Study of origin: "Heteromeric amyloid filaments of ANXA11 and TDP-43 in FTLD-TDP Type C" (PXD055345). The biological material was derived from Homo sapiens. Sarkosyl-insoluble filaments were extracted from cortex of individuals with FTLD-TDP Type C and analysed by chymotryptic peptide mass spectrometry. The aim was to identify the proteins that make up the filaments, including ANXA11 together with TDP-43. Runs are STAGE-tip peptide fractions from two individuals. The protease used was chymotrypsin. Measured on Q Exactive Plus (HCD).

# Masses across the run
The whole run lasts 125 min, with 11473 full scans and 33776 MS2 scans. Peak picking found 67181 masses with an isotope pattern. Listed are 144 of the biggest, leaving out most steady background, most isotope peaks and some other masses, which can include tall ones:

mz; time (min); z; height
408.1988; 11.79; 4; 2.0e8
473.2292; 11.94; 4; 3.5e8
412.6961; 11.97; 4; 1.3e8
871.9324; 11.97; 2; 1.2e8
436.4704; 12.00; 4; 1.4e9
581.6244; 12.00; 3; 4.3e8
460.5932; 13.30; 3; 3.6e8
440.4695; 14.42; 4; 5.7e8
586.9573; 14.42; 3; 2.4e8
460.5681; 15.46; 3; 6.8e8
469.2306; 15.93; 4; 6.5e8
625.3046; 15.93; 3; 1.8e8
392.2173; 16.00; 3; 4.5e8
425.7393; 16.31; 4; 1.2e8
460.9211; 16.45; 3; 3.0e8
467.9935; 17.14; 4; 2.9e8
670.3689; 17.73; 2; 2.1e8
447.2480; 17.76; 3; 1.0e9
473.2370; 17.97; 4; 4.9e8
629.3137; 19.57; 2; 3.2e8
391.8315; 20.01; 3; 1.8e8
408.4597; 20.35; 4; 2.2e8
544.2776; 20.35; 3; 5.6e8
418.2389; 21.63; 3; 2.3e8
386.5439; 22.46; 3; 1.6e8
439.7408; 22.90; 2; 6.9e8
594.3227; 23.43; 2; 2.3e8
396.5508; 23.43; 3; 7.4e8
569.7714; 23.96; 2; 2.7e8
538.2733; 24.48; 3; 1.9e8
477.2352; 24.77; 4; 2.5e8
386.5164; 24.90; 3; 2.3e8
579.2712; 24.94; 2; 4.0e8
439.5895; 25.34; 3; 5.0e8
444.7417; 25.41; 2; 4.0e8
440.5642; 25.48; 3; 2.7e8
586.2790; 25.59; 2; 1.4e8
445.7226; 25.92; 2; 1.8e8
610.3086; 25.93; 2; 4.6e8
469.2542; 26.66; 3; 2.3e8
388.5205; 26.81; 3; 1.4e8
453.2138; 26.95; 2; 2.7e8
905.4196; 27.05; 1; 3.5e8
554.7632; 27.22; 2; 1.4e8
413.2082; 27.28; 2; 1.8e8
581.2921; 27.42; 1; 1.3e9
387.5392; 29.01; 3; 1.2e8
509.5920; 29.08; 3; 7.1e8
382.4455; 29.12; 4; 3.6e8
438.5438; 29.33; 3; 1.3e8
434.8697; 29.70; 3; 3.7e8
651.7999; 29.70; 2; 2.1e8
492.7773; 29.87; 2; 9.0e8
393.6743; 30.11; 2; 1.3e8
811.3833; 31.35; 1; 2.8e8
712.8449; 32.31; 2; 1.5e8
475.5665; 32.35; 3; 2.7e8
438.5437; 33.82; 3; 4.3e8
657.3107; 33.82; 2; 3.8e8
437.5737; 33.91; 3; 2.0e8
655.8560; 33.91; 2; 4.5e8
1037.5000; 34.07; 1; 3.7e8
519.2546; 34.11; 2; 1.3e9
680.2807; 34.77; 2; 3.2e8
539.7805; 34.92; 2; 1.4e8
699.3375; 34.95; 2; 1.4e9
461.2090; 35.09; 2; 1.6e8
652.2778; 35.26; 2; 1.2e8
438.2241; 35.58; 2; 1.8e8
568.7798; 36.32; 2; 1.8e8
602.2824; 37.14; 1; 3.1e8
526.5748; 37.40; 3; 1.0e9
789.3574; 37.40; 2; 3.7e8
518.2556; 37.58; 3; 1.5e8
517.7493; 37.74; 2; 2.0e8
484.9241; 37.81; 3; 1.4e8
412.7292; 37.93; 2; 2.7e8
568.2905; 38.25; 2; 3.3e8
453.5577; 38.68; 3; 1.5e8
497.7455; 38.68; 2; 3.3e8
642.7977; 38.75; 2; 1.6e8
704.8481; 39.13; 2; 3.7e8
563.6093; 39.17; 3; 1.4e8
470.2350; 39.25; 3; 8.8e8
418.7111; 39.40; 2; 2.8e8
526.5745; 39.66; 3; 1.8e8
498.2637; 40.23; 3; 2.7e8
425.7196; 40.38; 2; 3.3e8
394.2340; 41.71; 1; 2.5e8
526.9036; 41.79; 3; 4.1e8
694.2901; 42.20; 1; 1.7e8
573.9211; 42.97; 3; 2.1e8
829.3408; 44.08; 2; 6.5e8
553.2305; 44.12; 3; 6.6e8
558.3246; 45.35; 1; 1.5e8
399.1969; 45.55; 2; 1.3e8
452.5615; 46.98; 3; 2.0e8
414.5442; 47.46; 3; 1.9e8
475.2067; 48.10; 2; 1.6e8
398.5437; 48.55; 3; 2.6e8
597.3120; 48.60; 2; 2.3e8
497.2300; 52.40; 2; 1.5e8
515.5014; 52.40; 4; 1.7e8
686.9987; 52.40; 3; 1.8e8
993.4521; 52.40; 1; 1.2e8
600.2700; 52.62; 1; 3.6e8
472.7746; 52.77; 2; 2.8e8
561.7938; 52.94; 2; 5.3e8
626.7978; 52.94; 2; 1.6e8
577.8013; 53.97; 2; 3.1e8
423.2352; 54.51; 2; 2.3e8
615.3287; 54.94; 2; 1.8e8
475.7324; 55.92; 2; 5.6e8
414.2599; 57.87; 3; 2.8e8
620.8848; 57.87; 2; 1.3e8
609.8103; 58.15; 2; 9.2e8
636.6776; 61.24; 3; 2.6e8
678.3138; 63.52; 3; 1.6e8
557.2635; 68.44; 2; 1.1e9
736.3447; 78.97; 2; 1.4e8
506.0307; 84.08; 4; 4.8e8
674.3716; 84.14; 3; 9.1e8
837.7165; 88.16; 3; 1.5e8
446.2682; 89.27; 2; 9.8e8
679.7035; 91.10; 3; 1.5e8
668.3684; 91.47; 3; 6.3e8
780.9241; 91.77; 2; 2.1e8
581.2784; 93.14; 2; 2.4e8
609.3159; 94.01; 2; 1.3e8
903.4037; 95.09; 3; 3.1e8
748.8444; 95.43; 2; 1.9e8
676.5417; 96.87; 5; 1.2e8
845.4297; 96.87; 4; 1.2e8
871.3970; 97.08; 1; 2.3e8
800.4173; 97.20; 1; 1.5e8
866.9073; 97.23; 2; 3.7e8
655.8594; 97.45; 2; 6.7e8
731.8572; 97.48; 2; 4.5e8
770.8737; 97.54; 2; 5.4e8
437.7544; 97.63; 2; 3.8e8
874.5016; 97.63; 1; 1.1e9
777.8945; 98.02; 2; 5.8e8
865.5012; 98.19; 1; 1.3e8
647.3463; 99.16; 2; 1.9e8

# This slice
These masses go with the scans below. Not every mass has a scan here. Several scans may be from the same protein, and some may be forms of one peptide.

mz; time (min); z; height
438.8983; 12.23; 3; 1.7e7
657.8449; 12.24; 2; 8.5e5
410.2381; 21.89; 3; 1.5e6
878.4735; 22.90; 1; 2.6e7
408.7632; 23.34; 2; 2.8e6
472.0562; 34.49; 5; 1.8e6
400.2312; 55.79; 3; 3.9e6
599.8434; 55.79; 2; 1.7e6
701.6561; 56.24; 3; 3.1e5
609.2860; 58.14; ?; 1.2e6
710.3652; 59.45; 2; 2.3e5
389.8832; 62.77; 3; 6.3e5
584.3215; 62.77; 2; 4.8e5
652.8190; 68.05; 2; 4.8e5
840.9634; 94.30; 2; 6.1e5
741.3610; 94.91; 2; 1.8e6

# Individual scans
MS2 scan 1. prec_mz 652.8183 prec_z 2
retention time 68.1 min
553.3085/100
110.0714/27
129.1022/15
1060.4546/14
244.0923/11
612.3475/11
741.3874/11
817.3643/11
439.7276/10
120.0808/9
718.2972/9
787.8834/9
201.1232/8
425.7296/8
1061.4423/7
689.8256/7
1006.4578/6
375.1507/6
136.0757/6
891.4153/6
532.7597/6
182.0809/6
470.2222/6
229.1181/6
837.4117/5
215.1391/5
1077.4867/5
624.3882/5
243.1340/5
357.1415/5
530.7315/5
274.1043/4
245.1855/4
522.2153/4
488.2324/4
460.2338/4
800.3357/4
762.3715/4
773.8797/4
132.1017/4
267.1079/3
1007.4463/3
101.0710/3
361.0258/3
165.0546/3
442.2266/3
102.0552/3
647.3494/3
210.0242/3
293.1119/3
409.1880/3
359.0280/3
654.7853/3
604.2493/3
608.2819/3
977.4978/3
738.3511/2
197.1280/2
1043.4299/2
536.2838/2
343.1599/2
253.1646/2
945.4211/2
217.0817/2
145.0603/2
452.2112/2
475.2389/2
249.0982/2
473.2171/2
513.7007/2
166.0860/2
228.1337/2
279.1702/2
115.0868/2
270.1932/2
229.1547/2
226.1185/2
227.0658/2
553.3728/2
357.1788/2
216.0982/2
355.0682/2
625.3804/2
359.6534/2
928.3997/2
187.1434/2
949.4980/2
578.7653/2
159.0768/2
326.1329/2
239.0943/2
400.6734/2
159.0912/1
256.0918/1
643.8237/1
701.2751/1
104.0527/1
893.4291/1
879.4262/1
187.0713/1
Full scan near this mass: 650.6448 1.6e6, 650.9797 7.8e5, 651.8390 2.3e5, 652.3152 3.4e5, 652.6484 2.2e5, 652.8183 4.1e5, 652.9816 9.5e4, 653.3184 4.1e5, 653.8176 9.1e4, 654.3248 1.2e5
Candidate sequences:
1. SGDKSENVQDLL (firm, 99%)
Fragment matches:
b10 1060.4546
b8 817.3643
b7 718.2972
b10^2 530.7315
y2 245.1855
b10-NH3^2 522.2153
b8-NH3 800.3357
y1 132.1017
imm Q 101.0710
imm E 102.0552
b8^2 409.1880
b6 604.2493
b10-NH3 1043.4299
b9 945.4211
b2 145.0603
b9^2 473.2171
b7^2 359.6534
b9-NH3 928.3997
b11-NH3^2 578.7653
b8-NH3^2 400.6734
b7-NH3 701.2751

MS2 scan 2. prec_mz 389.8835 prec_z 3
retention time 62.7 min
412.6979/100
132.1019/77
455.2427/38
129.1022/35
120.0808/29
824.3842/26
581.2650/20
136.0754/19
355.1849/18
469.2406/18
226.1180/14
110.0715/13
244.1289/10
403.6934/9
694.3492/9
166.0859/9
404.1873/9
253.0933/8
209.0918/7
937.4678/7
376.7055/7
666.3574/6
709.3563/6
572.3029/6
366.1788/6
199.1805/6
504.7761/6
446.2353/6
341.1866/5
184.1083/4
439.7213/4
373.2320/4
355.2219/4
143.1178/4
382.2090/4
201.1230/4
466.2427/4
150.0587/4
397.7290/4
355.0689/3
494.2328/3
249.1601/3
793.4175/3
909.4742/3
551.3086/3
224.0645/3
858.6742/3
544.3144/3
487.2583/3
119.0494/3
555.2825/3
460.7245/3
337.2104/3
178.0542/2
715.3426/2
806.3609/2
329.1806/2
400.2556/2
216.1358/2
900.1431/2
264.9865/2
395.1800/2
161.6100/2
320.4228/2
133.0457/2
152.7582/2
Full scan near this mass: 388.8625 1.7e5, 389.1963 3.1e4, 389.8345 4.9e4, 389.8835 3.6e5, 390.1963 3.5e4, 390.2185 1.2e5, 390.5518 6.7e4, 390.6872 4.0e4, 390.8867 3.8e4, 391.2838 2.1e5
Candidate sequences:
1. DKSQIHDIVL (firm, 98%)
Fragment matches:
b7^2 412.6979
y1 132.1019
b7 824.3842
b6^2 355.1849
b8^2 469.2406
b2-H2O 226.1180
imm H 110.0715
b2 244.1289
b7-H2O^2 403.6934
b3^2 166.0859
b7-NH3^2 404.1873
internal HD 253.0933
b8 937.4678
b6 709.3563
b5 572.3029
internal IHD 366.1788
internal SQIH 466.2427
internal QIHD 494.2328
a8 909.4742
b5-NH3 555.2825
b8-NH3^2 460.7245
internal SQI 329.1806
a2 216.1358

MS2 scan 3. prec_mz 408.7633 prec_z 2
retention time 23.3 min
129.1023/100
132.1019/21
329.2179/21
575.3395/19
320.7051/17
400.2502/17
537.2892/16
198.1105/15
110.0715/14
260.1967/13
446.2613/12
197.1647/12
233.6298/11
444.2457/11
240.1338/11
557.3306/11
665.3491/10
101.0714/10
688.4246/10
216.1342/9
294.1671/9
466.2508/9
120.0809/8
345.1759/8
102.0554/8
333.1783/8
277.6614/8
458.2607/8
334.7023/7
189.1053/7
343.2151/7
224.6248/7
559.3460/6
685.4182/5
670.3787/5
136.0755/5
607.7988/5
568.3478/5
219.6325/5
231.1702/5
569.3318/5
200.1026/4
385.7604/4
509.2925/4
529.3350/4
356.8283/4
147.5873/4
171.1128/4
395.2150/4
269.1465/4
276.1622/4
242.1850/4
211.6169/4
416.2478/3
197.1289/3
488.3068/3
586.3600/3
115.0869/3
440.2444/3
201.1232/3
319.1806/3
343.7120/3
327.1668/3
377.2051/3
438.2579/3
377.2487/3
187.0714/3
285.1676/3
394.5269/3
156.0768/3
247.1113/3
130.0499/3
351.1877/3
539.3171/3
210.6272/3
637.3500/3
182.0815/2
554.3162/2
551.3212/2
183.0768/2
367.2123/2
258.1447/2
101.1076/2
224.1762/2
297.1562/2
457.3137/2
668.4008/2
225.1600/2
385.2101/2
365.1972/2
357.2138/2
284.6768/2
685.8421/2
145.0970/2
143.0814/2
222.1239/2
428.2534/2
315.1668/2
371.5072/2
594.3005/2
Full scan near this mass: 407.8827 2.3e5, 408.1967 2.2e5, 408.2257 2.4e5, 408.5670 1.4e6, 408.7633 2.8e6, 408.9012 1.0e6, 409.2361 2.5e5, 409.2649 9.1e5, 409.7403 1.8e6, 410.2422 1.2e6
Candidate sequences:
1. KISKEVL (firm, 99%)
Fragment matches:
y1 132.1019
b3 329.2179
y5 575.3395
prec-NH3^2 400.2502
internal SKEV 444.2457
y5-H2O 557.3306
y6 688.4246
internal SKE 345.1759
imm E 102.0554
internal ISKE 458.2607
b6-NH3^2 334.7023
b6^2 343.2151
b6 685.4182
b5-H2O 568.3478
y2 231.1702
b5-NH3 569.3318
b2 242.1850
y4 488.3068
b5 586.3600
internal SKE-H2O 327.1668
b5-NH3^2 285.1676
a1 101.1076
b2-H2O 224.1762
b4 457.3137
b6-NH3 668.4008
b2-NH3 225.1600
internal KEV 357.2138
b5-H2O^2 284.6768

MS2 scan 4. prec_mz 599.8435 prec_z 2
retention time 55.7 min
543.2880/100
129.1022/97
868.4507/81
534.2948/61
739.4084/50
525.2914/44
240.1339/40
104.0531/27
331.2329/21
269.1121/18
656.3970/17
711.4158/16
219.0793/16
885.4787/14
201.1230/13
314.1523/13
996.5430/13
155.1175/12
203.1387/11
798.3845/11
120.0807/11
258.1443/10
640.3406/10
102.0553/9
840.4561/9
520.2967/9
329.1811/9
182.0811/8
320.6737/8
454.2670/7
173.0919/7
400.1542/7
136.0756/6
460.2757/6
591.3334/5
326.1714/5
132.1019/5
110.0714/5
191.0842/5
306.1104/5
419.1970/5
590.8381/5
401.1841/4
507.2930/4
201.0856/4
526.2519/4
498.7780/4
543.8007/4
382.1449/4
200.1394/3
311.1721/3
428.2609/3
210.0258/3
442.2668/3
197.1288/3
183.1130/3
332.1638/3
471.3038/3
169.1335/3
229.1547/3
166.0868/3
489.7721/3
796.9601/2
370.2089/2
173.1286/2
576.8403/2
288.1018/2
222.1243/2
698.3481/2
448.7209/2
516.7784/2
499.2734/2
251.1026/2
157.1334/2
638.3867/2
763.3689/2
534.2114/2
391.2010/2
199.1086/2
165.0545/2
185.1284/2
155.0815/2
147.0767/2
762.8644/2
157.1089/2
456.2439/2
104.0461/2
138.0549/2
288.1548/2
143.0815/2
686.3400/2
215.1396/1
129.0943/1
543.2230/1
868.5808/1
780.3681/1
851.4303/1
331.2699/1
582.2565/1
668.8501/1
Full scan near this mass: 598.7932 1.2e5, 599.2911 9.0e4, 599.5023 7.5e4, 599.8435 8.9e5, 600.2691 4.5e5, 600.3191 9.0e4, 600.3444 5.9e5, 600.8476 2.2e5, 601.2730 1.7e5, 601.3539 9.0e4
Candidate sequences:
1. RGTLDPVEKAL (firm, 99%)
Fragment matches:
b5 543.2880
b8 868.4507
b10^2 534.2948
b7 739.4084
b10-H2O^2 525.2914
internal EK-H2O 240.1339
y3 331.2329
y6 656.3970
a7 711.4158
b9 996.5430
y2 203.1387
internal EK 258.1443
b6 640.3406
imm E 102.0553
a8 840.4561
internal EKA 329.1811
b6^2 320.6737
internal PVEK 454.2670
y4 460.2757
prec-NH3^2 591.3334
internal LDP 326.1714
y1 132.1019
prec-H2O^2 590.8381
b9^2 498.7780
internal KA 200.1394
internal EKA-H2O 311.1721
b4 428.2609
y4-H2O 442.2668
internal PV 197.1288
internal PV-CO 169.1335
b9-H2O^2 489.7721
b7^2 370.2089
y6-H2O 638.3867
y2-H2O 185.1284
internal TL 215.1396
b8-NH3 851.4303

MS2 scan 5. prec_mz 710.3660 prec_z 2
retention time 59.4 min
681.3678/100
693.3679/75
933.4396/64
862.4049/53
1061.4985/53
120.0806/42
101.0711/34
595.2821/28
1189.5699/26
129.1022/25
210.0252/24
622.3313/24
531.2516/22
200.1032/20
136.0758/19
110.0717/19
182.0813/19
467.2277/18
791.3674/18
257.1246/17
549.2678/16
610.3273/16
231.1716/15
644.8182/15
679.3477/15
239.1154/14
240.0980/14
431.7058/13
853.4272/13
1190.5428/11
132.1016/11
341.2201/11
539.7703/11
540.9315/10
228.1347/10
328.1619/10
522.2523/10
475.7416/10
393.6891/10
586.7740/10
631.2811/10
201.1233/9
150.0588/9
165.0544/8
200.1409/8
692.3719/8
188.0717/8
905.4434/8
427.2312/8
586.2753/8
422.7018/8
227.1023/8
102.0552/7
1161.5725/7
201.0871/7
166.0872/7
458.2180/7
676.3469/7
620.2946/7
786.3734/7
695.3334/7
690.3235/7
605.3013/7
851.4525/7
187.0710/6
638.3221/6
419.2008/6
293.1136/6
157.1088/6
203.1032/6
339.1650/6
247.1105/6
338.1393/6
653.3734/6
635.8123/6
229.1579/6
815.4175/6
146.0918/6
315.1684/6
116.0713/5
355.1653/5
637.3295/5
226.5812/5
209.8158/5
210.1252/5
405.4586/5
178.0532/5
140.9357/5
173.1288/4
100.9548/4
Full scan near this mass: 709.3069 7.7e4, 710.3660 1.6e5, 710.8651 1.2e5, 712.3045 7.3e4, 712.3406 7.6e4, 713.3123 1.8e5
Candidate sequences:
1. FAERDATAAQQVL (firm, 99%)
Fragment matches:
b9 933.4396
b8 862.4049
b10 1061.4985
imm F 120.0806
imm Q 101.0711
b11^2 595.2821
b11 1189.5699
b10^2 531.2516
b9^2 467.2277
b7 791.3674
y2 231.1716
b12^2 644.8182
b8^2 431.7058
y1 132.1016
y3-H2O 341.2201
internal AQQ 328.1619
b10-H2O^2 522.2523
b11-NH3^2 586.7740
a9 905.4434
internal AQQV 427.2312
b11-H2O^2 586.2753
b8-H2O^2 422.7018
imm E 102.0552
b9-H2O^2 458.2180
b6 690.3235
b12-H2O^2 635.8123
internal ATAA 315.1684

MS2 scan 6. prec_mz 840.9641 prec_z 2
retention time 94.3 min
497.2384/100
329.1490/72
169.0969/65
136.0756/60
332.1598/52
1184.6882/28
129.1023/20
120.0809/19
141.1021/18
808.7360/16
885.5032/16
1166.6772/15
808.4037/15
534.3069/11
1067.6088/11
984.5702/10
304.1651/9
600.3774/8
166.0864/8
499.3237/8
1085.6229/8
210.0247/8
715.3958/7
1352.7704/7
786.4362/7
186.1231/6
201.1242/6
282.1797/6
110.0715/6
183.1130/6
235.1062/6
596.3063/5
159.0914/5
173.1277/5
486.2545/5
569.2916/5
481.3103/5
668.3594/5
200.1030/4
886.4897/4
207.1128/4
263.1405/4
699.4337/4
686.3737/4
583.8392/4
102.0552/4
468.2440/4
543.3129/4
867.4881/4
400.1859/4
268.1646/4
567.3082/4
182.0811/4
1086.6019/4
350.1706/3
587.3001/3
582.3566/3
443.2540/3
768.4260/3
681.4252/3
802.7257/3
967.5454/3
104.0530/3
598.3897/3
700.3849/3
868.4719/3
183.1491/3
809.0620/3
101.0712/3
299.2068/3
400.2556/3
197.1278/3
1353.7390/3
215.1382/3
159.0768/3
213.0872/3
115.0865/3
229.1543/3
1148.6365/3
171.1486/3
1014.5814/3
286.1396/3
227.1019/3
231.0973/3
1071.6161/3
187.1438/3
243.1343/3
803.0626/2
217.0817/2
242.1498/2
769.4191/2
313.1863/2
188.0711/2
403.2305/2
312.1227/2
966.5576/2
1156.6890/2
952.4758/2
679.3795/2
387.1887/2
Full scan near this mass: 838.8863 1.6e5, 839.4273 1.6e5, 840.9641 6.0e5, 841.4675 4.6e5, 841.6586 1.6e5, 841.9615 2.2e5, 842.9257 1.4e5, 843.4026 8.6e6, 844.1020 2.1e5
Candidate sequences:
1. LGKTVTN(deam)AVVTVPAYF (firm, 99%)
Fragment matches:
y4 497.2384
y2 329.1490
internal PA 169.0969
imm Y 136.0756
internal PAY 332.1598
b12 1184.6882
imm F 120.0809
internal PA-CO 141.1021
b9 885.5032
b12-H2O 1166.6772
b11-H2O^2 534.3069
b11-H2O 1067.6088
b10 984.5702
y1 166.0864
b5 499.3237
b11 1085.6229
b7 715.3958
b14 1352.7704
b8 786.4362
internal GK 186.1231
internal TV 201.1242
b3-NH3 282.1797
internal TV-H2O 183.1130
internal AY 235.1062
y5 596.3063
internal TV-CO 173.1277
b5-H2O 481.3103
internal AY-CO 207.1128
b12-H2O^2 583.8392
b11^2 543.3129
b9-H2O 867.4881
y3 400.1859
internal VPA 268.1646
b6-H2O 582.3566
b9^2 443.2540
b8-H2O 768.4260
b10-NH3 967.5454
b9-NH3 868.4719
b3 299.2068
b4 400.2556
internal VP 197.1278
internal N(deam)AV 286.1396
internal TN(deam) 217.0817
b10-H2O 966.5576
a12 1156.6890
internal VTN(deam)A 387.1887

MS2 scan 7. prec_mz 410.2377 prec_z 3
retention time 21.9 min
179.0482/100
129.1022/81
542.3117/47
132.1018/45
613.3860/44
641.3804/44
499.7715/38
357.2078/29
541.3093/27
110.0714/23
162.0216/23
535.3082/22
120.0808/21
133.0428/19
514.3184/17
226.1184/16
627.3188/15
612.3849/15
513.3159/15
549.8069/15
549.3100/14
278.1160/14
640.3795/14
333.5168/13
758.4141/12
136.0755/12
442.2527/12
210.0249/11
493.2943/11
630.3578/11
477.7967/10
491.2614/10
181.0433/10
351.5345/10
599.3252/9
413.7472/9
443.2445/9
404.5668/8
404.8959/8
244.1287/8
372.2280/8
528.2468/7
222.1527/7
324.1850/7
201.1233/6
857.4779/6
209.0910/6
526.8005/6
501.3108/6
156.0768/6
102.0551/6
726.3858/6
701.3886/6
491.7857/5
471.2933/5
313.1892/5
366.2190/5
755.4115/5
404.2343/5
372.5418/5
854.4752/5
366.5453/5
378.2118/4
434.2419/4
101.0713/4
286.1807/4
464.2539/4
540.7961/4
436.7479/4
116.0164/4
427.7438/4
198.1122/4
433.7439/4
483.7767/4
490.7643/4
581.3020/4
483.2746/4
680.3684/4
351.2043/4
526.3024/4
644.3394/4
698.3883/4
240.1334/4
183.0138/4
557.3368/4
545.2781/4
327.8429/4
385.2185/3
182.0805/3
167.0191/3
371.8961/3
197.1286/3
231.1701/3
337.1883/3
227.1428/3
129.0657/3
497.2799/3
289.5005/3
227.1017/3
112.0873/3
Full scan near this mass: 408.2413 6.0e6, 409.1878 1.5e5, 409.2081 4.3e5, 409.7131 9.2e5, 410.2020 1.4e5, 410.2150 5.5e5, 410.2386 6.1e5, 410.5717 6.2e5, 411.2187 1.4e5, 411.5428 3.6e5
Candidate sequences:
1. DKKVGAERNVL (firm, 99%)
Fragment matches:
y1 132.1018
b9^2 499.7715
b2-H2O 226.1184
b10^2 13C 549.8069
b10^2 549.3100
y7 758.4141
y9^2 493.2943
y5 630.3578
b9-NH3^2 491.2614
prec-NH3^3 404.5668
b2 244.1287
b3 372.2280
y8 857.4779
y4 501.3108
imm E 102.0551
y6 701.3886
b4 471.2933
prec-H2O^3 404.2343
b8-NH3^2 434.2419
b10-NH3^2 540.7961
b8-H2O^2 433.7439
b9-H2O^2 490.7643
y6^2 351.2043
y10^2 557.3368
y10^3 371.8961
y2 231.1701
b4-H2O^2 227.1428
b2-NH3 227.1017
imm R-NH3 112.0873

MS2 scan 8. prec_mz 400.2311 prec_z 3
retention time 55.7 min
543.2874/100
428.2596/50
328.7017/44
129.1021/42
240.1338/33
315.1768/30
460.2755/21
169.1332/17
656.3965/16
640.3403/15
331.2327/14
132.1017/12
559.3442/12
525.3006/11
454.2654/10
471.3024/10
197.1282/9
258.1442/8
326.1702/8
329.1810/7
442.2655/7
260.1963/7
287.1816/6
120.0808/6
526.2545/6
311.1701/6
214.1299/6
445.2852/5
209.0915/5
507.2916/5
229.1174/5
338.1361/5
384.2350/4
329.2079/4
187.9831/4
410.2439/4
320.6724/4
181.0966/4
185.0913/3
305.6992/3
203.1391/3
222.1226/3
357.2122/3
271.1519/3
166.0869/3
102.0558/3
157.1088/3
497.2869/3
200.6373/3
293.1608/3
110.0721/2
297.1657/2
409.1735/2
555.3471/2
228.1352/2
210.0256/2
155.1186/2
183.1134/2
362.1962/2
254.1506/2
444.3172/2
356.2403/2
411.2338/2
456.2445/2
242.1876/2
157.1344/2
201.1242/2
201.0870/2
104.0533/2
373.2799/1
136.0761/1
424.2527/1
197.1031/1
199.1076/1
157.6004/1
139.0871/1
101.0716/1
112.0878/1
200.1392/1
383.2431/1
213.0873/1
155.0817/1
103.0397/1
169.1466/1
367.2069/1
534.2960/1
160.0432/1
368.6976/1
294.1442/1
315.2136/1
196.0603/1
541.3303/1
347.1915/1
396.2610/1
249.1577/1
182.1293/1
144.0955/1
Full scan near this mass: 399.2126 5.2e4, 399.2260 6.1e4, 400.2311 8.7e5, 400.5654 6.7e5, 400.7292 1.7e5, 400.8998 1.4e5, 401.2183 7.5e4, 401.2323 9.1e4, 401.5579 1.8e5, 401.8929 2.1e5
Same neutral mass as scan 4, in a different charge state and at about the same time. Recurring here: scan 4's b6, b6^2, b10^2, y1, y2, y3, y4 and y6.
Candidate sequences:
1. RGTLDPVEKAL (firm, 99%)
Fragment matches:
b5 543.2874
b4 428.2596
y6^2 328.7017
internal EK-H2O 240.1338
b3 315.1768
y4 460.2755
internal PV-CO 169.1332
y6 656.3965
b6 640.3403
y3 331.2327
y1 132.1017
y5 559.3442
internal PVEKA 525.3006
internal PVEK 454.2654
internal PV 197.1282
internal EK 258.1442
internal LDP 326.1702
internal EKA 329.1810
y4-H2O 442.2655
a3 287.1816
internal EKA-H2O 311.1701
b2 214.1299
internal LD 229.1174
b6^2 320.6724
internal DP-CO 185.0913
y2 203.1391
internal VEK 357.2122
imm E 102.0558
b3-H2O 297.1657
b4-NH3 411.2338
internal LD-CO 201.1242
b2-NH3 197.1031
imm R-NH3 112.0878
internal KA 200.1392
internal DP 213.0873
b10^2 534.2960
y5-H2O 541.3303

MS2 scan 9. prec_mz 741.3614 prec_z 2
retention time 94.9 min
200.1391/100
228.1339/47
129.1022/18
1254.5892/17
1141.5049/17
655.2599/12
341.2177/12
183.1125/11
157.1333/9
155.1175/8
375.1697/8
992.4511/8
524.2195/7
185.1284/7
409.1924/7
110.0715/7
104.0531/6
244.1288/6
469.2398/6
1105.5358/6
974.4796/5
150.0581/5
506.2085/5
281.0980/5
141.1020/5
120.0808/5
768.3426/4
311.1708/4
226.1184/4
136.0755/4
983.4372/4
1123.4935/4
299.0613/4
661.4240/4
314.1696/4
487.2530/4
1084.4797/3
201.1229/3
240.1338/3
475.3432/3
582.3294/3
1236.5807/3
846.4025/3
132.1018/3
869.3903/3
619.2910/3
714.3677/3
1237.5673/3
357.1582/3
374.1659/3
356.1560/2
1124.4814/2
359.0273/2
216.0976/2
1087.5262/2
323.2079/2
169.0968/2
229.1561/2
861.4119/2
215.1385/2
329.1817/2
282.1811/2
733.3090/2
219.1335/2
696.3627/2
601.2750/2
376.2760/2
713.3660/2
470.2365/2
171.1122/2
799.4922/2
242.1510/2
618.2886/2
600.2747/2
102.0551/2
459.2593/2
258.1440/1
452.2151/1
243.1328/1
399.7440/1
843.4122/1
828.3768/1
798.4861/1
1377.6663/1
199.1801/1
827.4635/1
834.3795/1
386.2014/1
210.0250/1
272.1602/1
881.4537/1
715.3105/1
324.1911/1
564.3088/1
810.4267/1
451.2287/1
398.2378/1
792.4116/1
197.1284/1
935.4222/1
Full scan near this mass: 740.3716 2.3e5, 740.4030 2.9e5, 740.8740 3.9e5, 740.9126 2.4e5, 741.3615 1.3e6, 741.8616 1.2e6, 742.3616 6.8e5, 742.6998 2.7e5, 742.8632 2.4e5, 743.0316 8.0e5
Candidate sequences:
1. NILGTNTIMDKMM (firm, 99%)
Fragment matches:
a2 200.1391
b2 228.1339
y11 1254.5892
y10 1141.5049
y5 655.2599
b3 341.2177
internal MDK 375.1697
y4 524.2195
y3 409.1924
imm M 104.0531
internal DK 244.1288
y1 150.0581
y4-H2O 506.2085
y2 281.0980
y6 768.3426
internal NTI-H2O 311.1708
y8 983.4372
y10-H2O 1123.4935
y9 1084.4797
y11-H2O 1236.5807
y7 869.3903
y11-NH3 1237.5673
internal GTNT 374.1659
y10-NH3 1124.4814
internal TN 216.0976
b3-H2O 323.2079
internal TI 215.1385
internal NTI 329.1817
b7-H2O 696.3627
internal LG 171.1122
b8 827.4635
internal LGTN 386.2014
internal LGT 272.1602
b3-NH3 324.1911
b8-NH3 810.4267
b4 398.2378
internal TI-H2O 197.1284

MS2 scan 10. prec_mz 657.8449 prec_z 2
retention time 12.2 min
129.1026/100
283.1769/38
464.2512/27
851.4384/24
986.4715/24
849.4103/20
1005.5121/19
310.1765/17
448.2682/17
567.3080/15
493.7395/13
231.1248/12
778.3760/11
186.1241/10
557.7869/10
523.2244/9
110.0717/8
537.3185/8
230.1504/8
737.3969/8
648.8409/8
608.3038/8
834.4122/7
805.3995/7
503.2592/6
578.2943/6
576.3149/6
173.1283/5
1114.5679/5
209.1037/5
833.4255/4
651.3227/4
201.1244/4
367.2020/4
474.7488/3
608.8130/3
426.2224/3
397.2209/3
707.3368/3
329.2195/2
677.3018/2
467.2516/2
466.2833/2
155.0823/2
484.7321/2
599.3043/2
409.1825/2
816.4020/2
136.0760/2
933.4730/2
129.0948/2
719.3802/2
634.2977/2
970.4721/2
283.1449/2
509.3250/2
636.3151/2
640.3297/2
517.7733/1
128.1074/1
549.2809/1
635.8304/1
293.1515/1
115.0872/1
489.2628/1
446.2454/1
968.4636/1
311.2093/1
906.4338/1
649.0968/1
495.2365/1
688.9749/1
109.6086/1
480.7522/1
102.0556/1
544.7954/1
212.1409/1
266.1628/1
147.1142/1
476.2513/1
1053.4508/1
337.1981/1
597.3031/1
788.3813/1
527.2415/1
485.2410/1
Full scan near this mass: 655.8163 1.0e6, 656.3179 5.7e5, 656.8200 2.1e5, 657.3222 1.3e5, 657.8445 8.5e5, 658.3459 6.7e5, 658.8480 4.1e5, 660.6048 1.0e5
Candidate sequences:
1. VTKHAAENPGKY (firm, 99%)
Fragment matches:
internal PGK 283.1769
y4 464.2512
b8 851.4384
y9 986.4715
y8 849.4103
b10 1005.5121
y2 310.1765
b4-H2O 448.2682
b11^2 567.3080
y9^2 493.7395
y7 778.3760
internal GK 186.1241
y10^2 557.7869
imm H 110.0717
b5 537.3185
internal TK 230.1504
b7 737.3969
prec-H2O^2 648.8409
b8-NH3 834.4122
b10^2 503.2592
y5 578.2943
a2 173.1283
y10 1114.5679
internal HA 209.1037
b8-H2O 833.4255
b2 201.1244
y3 367.2020
b9^2 474.7488
b8^2 426.2224
internal NPGK 397.2209
y6 707.3368
b3 329.2195
b4 466.2833
internal PG 155.0823
y9-H2O^2 484.7321
y11-H2O^2 599.3043
internal HAAE 409.1825
imm Y 136.0760
b7-H2O 719.3802
y2-NH3 293.1515
y9-H2O 968.4636
b3-H2O 311.2093
imm E 102.0556
internal TK-H2O 212.1409
internal KH 266.1628
internal KHA 337.1981

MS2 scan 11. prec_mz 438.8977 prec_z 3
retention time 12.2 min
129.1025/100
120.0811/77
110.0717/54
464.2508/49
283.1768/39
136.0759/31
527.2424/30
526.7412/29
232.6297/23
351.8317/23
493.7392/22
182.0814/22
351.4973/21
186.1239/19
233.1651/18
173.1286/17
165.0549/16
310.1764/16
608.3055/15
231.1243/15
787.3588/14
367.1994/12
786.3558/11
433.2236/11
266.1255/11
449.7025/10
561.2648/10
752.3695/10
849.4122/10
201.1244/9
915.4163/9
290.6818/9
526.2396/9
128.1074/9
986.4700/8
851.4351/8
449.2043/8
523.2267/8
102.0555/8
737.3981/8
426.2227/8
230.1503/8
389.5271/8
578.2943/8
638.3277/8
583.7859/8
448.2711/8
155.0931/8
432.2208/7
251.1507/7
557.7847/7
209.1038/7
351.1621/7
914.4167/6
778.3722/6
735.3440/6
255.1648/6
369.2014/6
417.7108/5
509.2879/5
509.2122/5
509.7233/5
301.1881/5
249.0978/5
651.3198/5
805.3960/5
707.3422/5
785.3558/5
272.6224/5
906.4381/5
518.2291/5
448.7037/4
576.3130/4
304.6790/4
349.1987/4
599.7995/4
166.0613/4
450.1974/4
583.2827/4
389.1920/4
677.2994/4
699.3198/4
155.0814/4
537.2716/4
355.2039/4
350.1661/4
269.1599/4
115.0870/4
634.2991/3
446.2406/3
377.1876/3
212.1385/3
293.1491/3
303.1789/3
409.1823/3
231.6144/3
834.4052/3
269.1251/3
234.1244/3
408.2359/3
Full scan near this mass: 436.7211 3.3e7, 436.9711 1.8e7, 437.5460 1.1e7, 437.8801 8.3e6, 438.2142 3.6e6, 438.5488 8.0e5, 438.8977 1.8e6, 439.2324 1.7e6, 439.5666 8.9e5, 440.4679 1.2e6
Same neutral mass as scan 10, in a different charge state and at about the same time. Recurring here: scan 10's y4, y5, y6, y7, y8, y9, y9^2 and y10^2.
Candidate sequences:
1. VTKHAAENPGKY (firm, 99%)
Fragment matches:
imm H 110.0717
y4 464.2508
internal PGK 283.1768
imm Y 136.0759
y4^2 232.6297
y9^2 493.7392
y1 182.0814
a2 173.1286
y2 310.1764
y11^2 608.3055
y3 367.1994
prec-NH3^3 433.2236
y5-NH3 561.2648
y8 849.4122
b2 201.1244
y9 986.4700
b8 851.4351
imm E 102.0555
b7 737.3981
b8^2 426.2227
y5 578.2943
b4-H2O 448.2711
y10^2 557.7847
y7 778.3722
b7^2 369.2014
b8-NH3^2 417.7108
y6 707.3422
b6^2 304.6790
y11-NH3^2 599.7995
y3-NH3 350.1661
b5^2 269.1599
y4-H2O 446.2406
y2-NH3 293.1491
internal HAAE 409.1823
b8-NH3 834.4052
internal NPG 269.1251
internal KHAA 408.2359

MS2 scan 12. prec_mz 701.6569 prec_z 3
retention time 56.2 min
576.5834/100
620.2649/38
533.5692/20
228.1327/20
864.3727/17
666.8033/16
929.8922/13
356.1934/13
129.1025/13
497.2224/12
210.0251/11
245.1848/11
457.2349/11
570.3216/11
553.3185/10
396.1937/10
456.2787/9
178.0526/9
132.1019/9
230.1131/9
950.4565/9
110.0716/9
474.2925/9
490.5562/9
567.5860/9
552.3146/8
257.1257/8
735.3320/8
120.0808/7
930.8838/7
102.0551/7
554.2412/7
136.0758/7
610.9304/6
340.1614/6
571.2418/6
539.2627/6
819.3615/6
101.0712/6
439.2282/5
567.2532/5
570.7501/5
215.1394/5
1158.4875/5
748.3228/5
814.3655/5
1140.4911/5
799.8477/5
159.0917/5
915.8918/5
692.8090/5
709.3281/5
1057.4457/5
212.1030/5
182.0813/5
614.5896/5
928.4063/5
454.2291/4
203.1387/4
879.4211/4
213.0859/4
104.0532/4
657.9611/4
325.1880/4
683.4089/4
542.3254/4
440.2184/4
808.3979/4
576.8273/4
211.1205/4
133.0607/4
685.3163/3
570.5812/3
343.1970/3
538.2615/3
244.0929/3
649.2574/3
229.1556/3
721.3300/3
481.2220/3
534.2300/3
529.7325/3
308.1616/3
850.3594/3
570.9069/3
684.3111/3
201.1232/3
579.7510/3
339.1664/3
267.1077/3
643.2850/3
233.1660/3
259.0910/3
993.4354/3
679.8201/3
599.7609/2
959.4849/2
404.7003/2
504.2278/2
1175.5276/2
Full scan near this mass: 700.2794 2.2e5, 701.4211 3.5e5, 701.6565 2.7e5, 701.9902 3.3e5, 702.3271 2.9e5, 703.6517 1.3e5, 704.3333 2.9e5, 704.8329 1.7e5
Candidate sequences:
1. RREAYDSDNPQHEEMLL (firm, 99%)
Fragment matches:
b14^2 864.3727
b11^2 666.8033
b15^2 929.8922
b8^2 497.2224
y2 245.1848
b6^2 396.1937
y1 132.1019
imm H 110.0716
b12^2 735.3320
imm E 102.0551
b9^2 554.2412
imm Y 136.0758
imm Q 101.0712
b13^2 799.8477
imm M 104.0532
b8 993.4354

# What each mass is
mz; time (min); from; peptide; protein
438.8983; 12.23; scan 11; VTKHAAENPGKY; HNRNPU
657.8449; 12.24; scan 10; VTKHAAENPGKY; HNRNPU
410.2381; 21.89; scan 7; DKKVGAERNVL; HSPA8
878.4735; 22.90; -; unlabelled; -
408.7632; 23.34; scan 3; KISKEVL; HNRNPU
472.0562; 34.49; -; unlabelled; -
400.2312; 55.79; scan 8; RGTLDPVEKAL; HSPA8
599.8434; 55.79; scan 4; RGTLDPVEKAL; HSPA8
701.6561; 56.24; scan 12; RREAYDSDNPQHEEMLL; ELMOD1
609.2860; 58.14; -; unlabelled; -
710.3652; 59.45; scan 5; FAERDATAAQQVL; ELMOD1
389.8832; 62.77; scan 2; DKSQIHDIVL; HSPA8
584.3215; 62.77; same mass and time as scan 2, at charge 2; DKSQIHDIVL; HSPA8
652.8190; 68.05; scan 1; SGDKSENVQDLL; HSPA8
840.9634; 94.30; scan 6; LGKTVTN(deam)AVVTVPAYF; HSPA8
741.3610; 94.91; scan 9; NILGTNTIMDKMM; HNRNPU

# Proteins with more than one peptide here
- Scans 1, 2, 4, 6, 7 and 8: 5 peptides of Heat shock cognate 71 kDa protein (HSPA8, P11142). These scans cover residues 135-150, 186-196, 311-321, 327-336 and 381-392 of its 646 residues.
- Scans 3, 9, 10 and 11: 3 peptides of Heterogeneous nuclear ribonucleoprotein U (HNRNPU, Q00839). These scans cover residues 433-439 and 514-538 of its 825 residues.
- Scans 5 and 12: 2 peptides of ELMO domain-containing protein 1 (ELMOD1, Q8N336). These scans cover residues 123-139 and 187-199 of its 334 residues.